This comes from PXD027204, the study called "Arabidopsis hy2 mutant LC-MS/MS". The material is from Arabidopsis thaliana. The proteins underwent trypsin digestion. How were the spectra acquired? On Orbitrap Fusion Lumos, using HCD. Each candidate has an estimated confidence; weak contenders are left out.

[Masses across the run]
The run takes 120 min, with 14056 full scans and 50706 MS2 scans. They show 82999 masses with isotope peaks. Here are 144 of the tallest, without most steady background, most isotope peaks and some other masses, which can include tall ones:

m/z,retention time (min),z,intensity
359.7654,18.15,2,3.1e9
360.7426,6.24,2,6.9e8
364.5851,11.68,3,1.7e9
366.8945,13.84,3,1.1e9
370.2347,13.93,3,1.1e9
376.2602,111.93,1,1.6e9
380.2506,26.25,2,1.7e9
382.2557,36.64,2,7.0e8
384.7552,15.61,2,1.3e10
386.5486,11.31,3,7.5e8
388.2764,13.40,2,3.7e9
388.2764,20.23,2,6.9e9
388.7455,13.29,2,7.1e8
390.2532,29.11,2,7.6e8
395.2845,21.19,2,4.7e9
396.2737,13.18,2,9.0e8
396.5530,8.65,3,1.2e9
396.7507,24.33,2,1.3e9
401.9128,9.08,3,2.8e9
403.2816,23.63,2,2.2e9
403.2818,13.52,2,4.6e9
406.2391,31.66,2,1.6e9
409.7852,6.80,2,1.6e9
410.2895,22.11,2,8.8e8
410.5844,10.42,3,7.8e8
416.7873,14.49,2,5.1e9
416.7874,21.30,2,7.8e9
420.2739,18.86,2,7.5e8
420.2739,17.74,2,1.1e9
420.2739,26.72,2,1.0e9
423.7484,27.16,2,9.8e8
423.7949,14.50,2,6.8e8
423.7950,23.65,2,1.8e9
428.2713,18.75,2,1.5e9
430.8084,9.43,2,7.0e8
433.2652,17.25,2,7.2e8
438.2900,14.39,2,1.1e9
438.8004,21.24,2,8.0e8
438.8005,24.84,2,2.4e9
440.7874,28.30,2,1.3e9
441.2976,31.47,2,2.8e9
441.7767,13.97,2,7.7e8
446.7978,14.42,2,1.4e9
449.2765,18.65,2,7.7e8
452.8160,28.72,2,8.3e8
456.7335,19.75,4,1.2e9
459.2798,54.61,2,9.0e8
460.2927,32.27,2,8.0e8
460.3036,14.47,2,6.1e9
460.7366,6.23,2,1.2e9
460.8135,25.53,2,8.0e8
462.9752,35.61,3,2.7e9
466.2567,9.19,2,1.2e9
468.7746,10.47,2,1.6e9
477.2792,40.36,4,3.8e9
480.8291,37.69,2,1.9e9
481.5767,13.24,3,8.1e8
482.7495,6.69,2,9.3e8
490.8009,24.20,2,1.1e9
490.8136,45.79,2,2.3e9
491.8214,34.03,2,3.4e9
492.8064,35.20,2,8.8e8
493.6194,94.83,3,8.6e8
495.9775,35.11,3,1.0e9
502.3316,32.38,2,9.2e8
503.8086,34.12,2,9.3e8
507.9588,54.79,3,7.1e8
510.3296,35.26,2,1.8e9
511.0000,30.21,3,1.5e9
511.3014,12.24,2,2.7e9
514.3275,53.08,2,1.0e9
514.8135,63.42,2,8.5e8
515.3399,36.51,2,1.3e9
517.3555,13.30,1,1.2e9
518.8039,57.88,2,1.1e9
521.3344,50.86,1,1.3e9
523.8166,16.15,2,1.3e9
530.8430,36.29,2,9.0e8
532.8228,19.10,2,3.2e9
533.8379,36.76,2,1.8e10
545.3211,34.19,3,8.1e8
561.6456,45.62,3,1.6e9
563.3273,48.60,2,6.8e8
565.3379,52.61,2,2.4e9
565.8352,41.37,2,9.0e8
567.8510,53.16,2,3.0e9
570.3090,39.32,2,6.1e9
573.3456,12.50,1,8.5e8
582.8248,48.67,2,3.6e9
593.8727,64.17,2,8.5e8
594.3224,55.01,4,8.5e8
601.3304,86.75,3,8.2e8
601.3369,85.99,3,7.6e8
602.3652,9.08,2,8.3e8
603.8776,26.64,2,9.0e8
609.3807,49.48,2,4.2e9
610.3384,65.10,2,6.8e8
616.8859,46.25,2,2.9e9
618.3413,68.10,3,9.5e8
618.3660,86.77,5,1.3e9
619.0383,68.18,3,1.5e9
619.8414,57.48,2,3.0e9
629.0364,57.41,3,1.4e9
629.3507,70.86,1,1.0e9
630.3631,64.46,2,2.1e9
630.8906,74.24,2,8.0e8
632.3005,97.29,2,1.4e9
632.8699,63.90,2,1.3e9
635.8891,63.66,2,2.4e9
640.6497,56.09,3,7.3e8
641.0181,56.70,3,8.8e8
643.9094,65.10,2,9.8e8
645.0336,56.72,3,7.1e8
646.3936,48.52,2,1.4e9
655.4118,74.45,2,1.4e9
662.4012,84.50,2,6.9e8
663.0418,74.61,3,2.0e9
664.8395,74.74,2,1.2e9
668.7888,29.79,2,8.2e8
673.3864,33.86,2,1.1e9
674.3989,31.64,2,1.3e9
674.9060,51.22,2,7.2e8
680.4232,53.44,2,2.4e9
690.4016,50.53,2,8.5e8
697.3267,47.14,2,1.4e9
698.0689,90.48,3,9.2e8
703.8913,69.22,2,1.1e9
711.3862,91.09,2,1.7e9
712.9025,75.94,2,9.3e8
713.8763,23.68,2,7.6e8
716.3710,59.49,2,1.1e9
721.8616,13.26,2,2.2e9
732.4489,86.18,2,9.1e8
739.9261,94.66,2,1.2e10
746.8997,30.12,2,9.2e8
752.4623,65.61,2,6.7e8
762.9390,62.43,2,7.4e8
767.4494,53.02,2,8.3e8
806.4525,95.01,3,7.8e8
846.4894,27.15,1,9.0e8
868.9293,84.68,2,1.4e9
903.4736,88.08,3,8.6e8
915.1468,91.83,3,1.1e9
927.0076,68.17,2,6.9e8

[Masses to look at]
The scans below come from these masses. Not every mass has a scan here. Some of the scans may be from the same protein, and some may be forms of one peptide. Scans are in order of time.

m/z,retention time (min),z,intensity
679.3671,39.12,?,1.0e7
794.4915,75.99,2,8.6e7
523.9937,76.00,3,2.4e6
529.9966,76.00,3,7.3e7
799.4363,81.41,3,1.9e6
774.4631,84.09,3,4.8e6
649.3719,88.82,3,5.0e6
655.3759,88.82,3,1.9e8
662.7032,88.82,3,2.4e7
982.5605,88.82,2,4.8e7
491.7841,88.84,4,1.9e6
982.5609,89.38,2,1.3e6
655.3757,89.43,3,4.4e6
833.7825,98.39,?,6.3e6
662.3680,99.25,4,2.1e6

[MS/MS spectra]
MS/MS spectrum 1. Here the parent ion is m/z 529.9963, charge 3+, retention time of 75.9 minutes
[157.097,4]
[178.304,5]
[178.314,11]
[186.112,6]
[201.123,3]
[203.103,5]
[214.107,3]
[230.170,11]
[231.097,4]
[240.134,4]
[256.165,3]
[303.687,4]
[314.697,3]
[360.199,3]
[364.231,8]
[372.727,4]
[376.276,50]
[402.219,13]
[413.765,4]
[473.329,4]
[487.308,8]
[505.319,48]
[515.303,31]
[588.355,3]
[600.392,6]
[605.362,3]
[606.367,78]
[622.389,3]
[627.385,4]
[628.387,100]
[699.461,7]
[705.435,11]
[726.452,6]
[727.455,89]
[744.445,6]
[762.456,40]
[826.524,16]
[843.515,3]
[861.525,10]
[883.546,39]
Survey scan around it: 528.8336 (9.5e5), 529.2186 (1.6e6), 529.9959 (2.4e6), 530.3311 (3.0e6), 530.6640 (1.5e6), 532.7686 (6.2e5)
Top hit: [+229.1629]-GDILVVGVTEK[+229.1629]
Assignment confidence: very strong
Peak annotations: 376.276 y1 | 505.319 y2 | 606.367 y3 | 303.687 y3²⁺ | 705.435 y4 | 762.456 y5 | 861.525 y6 | 402.219 b2 | 515.303 b3 | 628.387 b4 | 727.455 b5 | 826.524 b6 | 883.546 b7 | 588.355 y3-H2O | 744.445 y5-H2O | 372.727 y5-H2O²⁺ | 843.515 y6-H2O | 487.308 a3 | 600.392 a4 | 699.461 a5 | 157.097 internal VG | 201.123 internal VT | 203.103 internal TE-CO | 231.097 internal TE | 256.165 internal VVG | 230.170 tag ion

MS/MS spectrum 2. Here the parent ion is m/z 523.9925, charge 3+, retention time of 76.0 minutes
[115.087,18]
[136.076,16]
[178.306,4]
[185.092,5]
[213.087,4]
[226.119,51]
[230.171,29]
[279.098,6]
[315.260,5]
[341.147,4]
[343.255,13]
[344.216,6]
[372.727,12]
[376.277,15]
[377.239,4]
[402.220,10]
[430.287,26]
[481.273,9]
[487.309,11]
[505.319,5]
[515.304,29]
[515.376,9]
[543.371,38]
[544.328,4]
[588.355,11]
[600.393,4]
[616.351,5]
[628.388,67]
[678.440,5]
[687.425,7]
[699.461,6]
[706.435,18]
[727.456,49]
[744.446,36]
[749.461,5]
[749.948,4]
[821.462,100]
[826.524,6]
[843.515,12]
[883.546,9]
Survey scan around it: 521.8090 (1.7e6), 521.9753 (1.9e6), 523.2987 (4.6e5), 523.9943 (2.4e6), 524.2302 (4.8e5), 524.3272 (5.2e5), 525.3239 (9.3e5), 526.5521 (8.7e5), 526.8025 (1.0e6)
Compared with scan 1, this peptide measures about 18.01 Da lighter. Recurring here: that scan's b2, b3, b4, b5, b6, b7, y1 and y2. Shifted by that mass: scan 1's y3 to 588.355, y4 to 687.425, y5 to 744.446, y6 to 843.515.
Top hit: [+229.1629]-GDILVVGVT[-18.0106]EK[+229.1629]
Assignment confidence: strong
Peak annotations: 376.277 y1 | 505.319 y2 | 588.355 y3 | 687.425 y4 | 344.216 y4²⁺ | 744.446 y5 | 372.727 y5²⁺ | 843.515 y6 | 402.220 b2 | 515.304 b3 | 628.388 b4 | 727.456 b5 | 826.524 b6 | 883.546 b7 | 487.309 a3 | 600.393 a4 | 699.461 a5 | 185.092 internal T[-18.0106]E-CO | 213.087 internal T[-18.0106]E | 230.171 tag ion

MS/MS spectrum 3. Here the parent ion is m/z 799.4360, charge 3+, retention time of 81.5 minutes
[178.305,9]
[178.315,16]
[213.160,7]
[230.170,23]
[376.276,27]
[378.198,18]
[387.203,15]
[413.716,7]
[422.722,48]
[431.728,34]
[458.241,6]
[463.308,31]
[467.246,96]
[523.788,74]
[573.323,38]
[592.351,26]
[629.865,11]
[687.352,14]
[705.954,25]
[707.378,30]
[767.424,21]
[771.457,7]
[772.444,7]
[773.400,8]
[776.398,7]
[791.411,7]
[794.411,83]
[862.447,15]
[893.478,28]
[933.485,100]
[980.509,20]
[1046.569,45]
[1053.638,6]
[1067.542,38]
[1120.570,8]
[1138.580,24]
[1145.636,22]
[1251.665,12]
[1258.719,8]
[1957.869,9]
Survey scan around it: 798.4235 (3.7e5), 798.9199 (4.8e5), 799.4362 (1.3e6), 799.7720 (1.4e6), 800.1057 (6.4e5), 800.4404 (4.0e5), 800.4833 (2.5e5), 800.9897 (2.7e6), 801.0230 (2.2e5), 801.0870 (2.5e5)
Top hit: [+229.1629]-ASQSTSAAIVLASSVSDESK[+229.1629]
Assignment confidence: very strong
Peak annotations: 376.276 y1 | 463.308 y2 | 592.351 y3 | 707.378 y4 | 794.411 y5 | 893.478 y6 | 980.509 y7 | 1067.542 y8 | 1138.580 y9 | 1251.665 y10 | 791.411 b6 | 862.447 b7 | 933.485 b8 | 1046.569 b9 | 1145.636 b10 | 1258.719 b11 | 776.398 y5-H2O | 1120.570 y9-H2O | 687.352 b5-NH3 | 773.400 b6-H2O | 213.160 internal IV | 230.170 tag ion

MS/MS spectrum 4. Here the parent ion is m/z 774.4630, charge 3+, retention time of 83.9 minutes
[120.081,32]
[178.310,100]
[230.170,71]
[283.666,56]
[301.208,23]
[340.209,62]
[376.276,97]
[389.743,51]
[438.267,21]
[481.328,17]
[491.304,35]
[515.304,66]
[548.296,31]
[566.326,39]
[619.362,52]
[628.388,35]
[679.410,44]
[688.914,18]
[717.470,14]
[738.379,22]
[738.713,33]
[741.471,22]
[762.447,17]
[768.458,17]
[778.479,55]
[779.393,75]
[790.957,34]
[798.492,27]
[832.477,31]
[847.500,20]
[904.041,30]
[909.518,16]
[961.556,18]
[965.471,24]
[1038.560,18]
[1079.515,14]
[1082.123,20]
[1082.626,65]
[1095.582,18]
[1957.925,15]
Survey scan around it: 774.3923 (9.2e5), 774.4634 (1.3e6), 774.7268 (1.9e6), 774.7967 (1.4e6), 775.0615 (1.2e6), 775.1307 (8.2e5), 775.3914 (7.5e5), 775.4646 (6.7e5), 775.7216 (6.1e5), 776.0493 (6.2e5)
Top hit: [+229.1629]-AVDIIGFGTGAEVEK[+229.1629]K[+229.1629]
Assignment confidence: very strong
Peak annotations: 376.276 y1 | 481.328 y4²⁺ | 688.914 y9²⁺ | 762.447 y10²⁺ | 790.957 y11²⁺ | 847.500 y12²⁺ | 904.041 y13²⁺ | 961.556 y14²⁺ | 301.208 b1 | 515.304 b3 | 628.388 b4 | 741.471 b5 | 798.492 b6 | 768.458 parent-H2O³⁺ | 120.081 imm F | 230.170 tag ion
Likely co-fragmented peptide: [+229.1629]-AHQLVMEGFNWC[+57.0215]QDK[+229.1629], charge 3, m/z 774.39; its peaks: 438.267 b2 | 491.304 y2 | 566.326 b3 | 619.362 y3 | 679.410 b4 | 778.479 b5 | 779.393 y4 | 909.518 b6 | 965.471 y5 | 1038.560 b7 | 1079.515 y6 | 1095.582 b8

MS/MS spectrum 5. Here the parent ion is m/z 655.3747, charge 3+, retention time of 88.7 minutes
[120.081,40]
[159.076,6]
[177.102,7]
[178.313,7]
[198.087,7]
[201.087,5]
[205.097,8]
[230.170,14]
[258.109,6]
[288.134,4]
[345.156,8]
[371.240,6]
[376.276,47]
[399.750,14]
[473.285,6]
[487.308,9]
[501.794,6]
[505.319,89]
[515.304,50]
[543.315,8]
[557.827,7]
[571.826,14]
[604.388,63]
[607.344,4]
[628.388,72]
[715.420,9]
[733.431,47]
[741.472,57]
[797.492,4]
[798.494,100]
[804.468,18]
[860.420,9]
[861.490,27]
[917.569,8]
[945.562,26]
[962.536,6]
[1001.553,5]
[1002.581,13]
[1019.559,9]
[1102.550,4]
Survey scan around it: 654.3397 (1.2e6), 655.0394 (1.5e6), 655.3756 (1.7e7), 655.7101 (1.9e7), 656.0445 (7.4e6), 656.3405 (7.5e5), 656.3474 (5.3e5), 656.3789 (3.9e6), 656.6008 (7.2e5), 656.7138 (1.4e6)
Relative to scan 4, this peptide measures about 357.26 Da lighter. The peaks in common include that scan's b3, b4, b5, b6 and y1.
Top hit: [+229.1629]-AVDIIGFGTGAEVEK[+229.1629]
Assignment confidence: very strong
Peak annotations: 376.276 y1 | 505.319 y2 | 604.388 y3 | 733.431 y4 | 804.468 y5 | 861.490 y6 | 962.536 y7 | 1019.559 y8 | 515.304 b3 | 628.388 b4 | 741.472 b5 | 798.494 b6 | 945.562 b7 | 1002.581 b8 | 715.420 y4-H2O | 1001.553 y8-H2O | 487.308 a3 | 917.569 a7 | 159.076 internal GT | 177.102 internal GF-CO | 201.087 internal AE | 205.097 internal GF | 258.109 internal GAE | 120.081 imm F | 230.170 tag ion

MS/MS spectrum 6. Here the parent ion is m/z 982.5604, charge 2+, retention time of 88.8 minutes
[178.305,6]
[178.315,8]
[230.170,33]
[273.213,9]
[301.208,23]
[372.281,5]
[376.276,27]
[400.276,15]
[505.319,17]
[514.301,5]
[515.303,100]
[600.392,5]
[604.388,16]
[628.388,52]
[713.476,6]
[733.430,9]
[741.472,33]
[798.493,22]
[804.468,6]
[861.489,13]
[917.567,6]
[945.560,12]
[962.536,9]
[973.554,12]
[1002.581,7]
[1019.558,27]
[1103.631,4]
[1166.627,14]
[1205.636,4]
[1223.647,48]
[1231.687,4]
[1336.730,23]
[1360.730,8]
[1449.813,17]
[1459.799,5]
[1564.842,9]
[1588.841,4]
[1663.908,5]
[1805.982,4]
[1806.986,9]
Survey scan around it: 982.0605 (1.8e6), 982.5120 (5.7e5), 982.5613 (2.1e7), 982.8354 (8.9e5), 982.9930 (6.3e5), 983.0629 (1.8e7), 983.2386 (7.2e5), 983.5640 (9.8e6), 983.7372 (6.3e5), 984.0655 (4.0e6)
The same neutral mass as scan 5, in a different charge state and at about the same time. Recurring here: that scan's y1, y2, y3, y4, y5, y6, y7 and y8.
Top hit: [+229.1629]-AVDIIGFGTGAEVEK[+229.1629]
Assignment confidence: very strong
Peak annotations: 376.276 y1 | 505.319 y2 | 604.388 y3 | 733.430 y4 | 804.468 y5 | 861.489 y6 | 962.536 y7 | 1019.558 y8 | 1166.627 y9 | 1223.647 y10 | 1336.730 y11 | 1449.813 y12 | 1564.842 y13 | 1663.908 y14 | 301.208 b1 | 400.276 b2 | 515.303 b3 | 628.388 b4 | 741.472 b5 | 798.493 b6 | 945.560 b7 | 1002.581 b8 | 1103.631 b9 | 1231.687 b11 | 1360.730 b12 | 1459.799 b13 | 1588.841 b14 | 1205.636 y10-H2O | 273.213 a1 | 372.281 a2 | 600.392 a4 | 713.476 a5 | 917.567 a7 | 973.554 parent-H2O²⁺ | 230.170 tag ion

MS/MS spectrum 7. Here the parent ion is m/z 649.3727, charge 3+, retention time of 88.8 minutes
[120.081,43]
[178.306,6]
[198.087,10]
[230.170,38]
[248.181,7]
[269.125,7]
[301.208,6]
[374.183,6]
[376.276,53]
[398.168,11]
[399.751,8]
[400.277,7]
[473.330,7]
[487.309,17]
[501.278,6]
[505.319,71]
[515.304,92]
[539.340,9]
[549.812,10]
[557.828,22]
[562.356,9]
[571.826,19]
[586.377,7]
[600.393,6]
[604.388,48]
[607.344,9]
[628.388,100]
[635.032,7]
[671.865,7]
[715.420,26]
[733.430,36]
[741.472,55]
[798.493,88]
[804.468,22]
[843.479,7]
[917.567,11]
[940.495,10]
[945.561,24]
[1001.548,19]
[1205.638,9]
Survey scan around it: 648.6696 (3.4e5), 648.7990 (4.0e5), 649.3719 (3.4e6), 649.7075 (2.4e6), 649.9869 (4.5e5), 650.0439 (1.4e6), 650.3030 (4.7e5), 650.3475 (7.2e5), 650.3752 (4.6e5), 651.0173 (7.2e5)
Against scan 5, this peptide measures about 18.01 Da lighter. Recurring here: that scan's b5, b6, b7, y1, y2, y3, y4 and y5. Moved by the same mass: that scan's y8 to 1001.548.
Top hit: [+229.1629]-AVDIIGFGT[-18.0106]GAEVEK[+229.1629]
Assignment confidence: moderate
Peak annotations: 376.276 y1 | 505.319 y2 | 604.388 y3 | 733.430 y4 | 804.468 y5 | 1001.548 y8 | 501.278 y8²⁺ | 1205.638 y10 | 301.208 b1 | 400.277 b2 | 515.304 b3 | 628.388 b4 | 741.472 b5 | 798.493 b6 | 945.561 b7 | 586.377 y3-H2O | 715.420 y4-H2O | 843.479 y6-H2O | 487.309 a3 | 600.393 a4 | 917.567 a7 | 198.087 internal GT[-18.0106]G | 269.125 internal GT[-18.0106]GA | 120.081 imm F | 230.170 tag ion

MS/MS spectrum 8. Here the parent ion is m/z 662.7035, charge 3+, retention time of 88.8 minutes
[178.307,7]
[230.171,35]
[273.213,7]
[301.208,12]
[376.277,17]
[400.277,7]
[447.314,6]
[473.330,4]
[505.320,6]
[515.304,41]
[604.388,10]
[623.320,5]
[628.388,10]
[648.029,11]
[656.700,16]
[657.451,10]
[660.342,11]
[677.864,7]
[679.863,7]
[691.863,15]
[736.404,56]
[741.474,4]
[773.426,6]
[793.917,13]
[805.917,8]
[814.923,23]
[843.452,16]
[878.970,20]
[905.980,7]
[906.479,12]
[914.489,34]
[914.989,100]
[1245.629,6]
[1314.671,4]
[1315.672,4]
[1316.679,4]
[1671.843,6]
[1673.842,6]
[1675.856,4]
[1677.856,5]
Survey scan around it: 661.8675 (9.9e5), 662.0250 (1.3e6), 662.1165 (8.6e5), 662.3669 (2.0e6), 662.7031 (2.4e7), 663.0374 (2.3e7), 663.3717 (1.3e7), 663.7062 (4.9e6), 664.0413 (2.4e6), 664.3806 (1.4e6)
Relative to scan 6, the neutral mass is about 21.98 Da heavier. The peaks in common include that scan's b1, b2, b3, b4, b5, y1, y2 and y3. Moved by the same mass: scan 6's y10 to 1245.629.
Top hit: [+229.1629]-AVDIIGFGTGAEVEK[+229.1629] plus a sodium ion in place of a proton (+21.982 Da), site not determined
Assignment confidence: strong
Peak annotations: 376.277 y1 | 505.320 y2 | 604.388 y3 | 1245.629 y10 | 623.320 y10²⁺ | 679.863 y11²⁺ | 736.404 y12²⁺ | 793.917 y13²⁺ | 843.452 y14²⁺ | 301.208 b1 | 400.277 b2 | 515.304 b3 | 628.388 b4 | 741.474 b5 | 273.213 a1 | 656.700 parent-H2O³⁺ | 230.171 tag ion

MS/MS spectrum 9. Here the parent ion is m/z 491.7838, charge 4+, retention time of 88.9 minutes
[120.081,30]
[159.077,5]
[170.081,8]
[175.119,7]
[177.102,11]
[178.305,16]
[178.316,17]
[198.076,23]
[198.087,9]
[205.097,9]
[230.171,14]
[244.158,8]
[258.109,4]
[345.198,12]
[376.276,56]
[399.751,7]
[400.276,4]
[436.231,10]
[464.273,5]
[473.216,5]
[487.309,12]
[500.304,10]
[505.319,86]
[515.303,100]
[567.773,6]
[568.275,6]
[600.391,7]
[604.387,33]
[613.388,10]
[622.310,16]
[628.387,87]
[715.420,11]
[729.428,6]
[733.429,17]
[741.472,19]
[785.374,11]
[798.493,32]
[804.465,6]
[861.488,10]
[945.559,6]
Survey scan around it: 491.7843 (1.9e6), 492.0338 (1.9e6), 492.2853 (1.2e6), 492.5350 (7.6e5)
Same neutral mass as scan 6, at another charge and at about the same time. Shared peaks include that scan's b6, b7, y1, y2, y3, y4, y5 and y6.
Top hit: [+229.1629]-AVDIIGFGTGAEVEK[+229.1629]
Assignment confidence: very strong
Peak annotations: 376.276 y1 | 505.319 y2 | 604.387 y3 | 733.429 y4 | 804.465 y5 | 861.488 y6 | 400.276 b2 | 515.303 b3 | 628.387 b4 | 741.472 b5 | 798.493 b6 | 945.559 b7 | 244.158 y2-H2O²⁺ | 715.420 y4-H2O | 487.309 a3 | 600.391 a4 | 159.077 internal GT | 177.102 internal GF-CO | 205.097 internal GF | 258.109 internal GAE | 120.081 imm F | 230.171 tag ion

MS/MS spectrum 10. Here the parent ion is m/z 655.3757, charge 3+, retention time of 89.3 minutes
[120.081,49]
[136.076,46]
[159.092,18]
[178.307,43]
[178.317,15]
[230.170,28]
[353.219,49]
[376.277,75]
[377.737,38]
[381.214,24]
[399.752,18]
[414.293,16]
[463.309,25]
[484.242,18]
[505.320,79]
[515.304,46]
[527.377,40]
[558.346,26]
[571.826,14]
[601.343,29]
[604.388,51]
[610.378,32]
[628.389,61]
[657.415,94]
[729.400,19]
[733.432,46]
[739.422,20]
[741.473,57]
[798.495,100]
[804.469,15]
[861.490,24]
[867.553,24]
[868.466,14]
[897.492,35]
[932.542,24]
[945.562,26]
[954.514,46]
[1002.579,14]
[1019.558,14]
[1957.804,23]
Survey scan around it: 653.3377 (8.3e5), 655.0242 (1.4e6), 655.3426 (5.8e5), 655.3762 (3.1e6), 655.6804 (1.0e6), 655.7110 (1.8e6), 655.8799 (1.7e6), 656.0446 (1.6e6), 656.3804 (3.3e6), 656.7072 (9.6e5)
Same neutral mass as scan 9, at another charge and at about the same time. Recurring here: scan 9's b6, b7, y1, y2, y3, y4, y5 and y6.
Top hit: [+229.1629]-AVDIIGFGTGAEVEK[+229.1629]
Assignment confidence: very strong
Peak annotations: 376.277 y1 | 505.320 y2 | 604.388 y3 | 733.432 y4 | 804.469 y5 | 861.490 y6 | 1019.558 y8 | 515.304 b3 | 628.389 b4 | 741.473 b5 | 798.495 b6 | 945.562 b7 | 1002.579 b8 | 610.378 b4-H2O | 120.081 imm F | 230.170 tag ion

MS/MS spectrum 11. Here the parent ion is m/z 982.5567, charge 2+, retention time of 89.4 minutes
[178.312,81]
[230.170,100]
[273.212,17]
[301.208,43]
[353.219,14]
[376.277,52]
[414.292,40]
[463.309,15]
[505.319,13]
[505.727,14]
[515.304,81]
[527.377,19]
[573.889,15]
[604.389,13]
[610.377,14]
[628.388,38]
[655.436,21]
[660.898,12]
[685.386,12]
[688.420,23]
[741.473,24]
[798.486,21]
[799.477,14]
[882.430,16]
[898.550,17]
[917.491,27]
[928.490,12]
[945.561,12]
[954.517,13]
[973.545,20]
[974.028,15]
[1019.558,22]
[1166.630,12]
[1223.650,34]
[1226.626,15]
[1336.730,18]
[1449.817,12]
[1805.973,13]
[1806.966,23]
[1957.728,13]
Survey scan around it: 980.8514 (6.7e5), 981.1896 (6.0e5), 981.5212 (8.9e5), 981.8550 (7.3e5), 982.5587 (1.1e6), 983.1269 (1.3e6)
The same neutral mass as scan 5, in a different charge state. Shared peaks include scan 5's b4, b5, b6, b7, y1, y2, y3 and y8.
Top hit: [+229.1629]-AVDIIGFGTGAEVEK[+229.1629]
Assignment confidence: very strong
Peak annotations: 376.277 y1 | 505.319 y2 | 604.389 y3 | 1019.558 y8 | 1166.630 y9 | 1223.650 y10 | 1336.730 y11 | 1449.817 y12 | 301.208 b1 | 515.304 b3 | 628.388 b4 | 741.473 b5 | 798.486 b6 | 945.561 b7 | 610.377 b4-H2O | 273.212 a1 | 230.170 tag ion

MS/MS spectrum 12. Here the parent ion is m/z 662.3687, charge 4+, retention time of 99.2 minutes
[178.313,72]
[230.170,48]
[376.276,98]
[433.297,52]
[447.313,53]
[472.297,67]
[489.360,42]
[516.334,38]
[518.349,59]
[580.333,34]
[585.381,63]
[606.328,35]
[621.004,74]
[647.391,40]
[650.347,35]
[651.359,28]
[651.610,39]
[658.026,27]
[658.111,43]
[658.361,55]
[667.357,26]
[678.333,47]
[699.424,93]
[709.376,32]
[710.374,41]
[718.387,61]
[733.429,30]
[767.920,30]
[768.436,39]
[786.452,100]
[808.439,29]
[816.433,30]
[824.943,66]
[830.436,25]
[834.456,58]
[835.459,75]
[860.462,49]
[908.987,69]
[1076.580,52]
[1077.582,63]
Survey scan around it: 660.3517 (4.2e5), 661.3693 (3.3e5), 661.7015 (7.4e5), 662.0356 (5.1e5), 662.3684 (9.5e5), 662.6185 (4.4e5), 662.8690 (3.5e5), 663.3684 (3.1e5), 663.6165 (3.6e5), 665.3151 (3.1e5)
Top hit: [+229.1629]-ELINSPANVLTPAVLAEEAAK[+229.1629], carrying a calcium ion in place of two protons (+37.947 Da) at an undetermined site
Assignment confidence: weak
Peak annotations: 376.276 y1 | 447.313 y2 | 518.349 y3 | 647.391 y4 | 472.297 b2 | 585.381 b3 | 699.424 b4 | 786.452 b5 | 658.111 parent-NH3⁴⁺ | 230.170 tag ion | 658.361 parent-NH3⁴⁺ isotope

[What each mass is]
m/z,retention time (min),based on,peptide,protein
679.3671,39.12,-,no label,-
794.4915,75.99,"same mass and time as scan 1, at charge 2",[+229.1629]-GDILVVGVTEK[+229.1629],LAP1
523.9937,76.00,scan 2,[+229.1629]-GDILVVGVT[-18.0106]EK[+229.1629],LAP1
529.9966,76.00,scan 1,[+229.1629]-GDILVVGVTEK[+229.1629],LAP1
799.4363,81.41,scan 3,[+229.1629]-ASQSTSAAIVLASSVSDESK[+229.1629],LAP1
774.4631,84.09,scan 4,[+229.1629]-AVDIIGFGTGAEVEK[+229.1629]K[+229.1629],LAP1
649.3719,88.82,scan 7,[+229.1629]-AVDIIGFGT[-18.0106]GAEVEK[+229.1629] (uncertain),"LAP1, if the peptide is right"
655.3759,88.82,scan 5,[+229.1629]-AVDIIGFGTGAEVEK[+229.1629],LAP1
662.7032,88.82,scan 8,[+229.1629]-AVDIIGFGTGAEVEK[+229.1629] + a sodium ion in place of a proton (+21.982 Da) (site open),LAP1
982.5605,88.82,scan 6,[+229.1629]-AVDIIGFGTGAEVEK[+229.1629],LAP1
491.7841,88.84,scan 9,[+229.1629]-AVDIIGFGTGAEVEK[+229.1629],LAP1
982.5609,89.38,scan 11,[+229.1629]-AVDIIGFGTGAEVEK[+229.1629],LAP1
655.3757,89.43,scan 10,[+229.1629]-AVDIIGFGTGAEVEK[+229.1629],LAP1
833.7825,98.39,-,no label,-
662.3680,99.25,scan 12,[+229.1629]-ELINSPANVLTPAVLAEEAAK[+229.1629] with a calcium ion in place of two protons (+37.947 Da) (unlocalised) (only a guess),"LAP1, if the peptide is right"

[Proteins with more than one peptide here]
- Scans 1, 2, 3, 4, 5, 6, 8, 9, 10 and 11: 4 peptides of Leucine aminopeptidase 1 (LAP1, P30184). These scans cover residues 32-42, 125-144 and 176-191 of its 520 residues. Scans 7 and 12 may belong here too.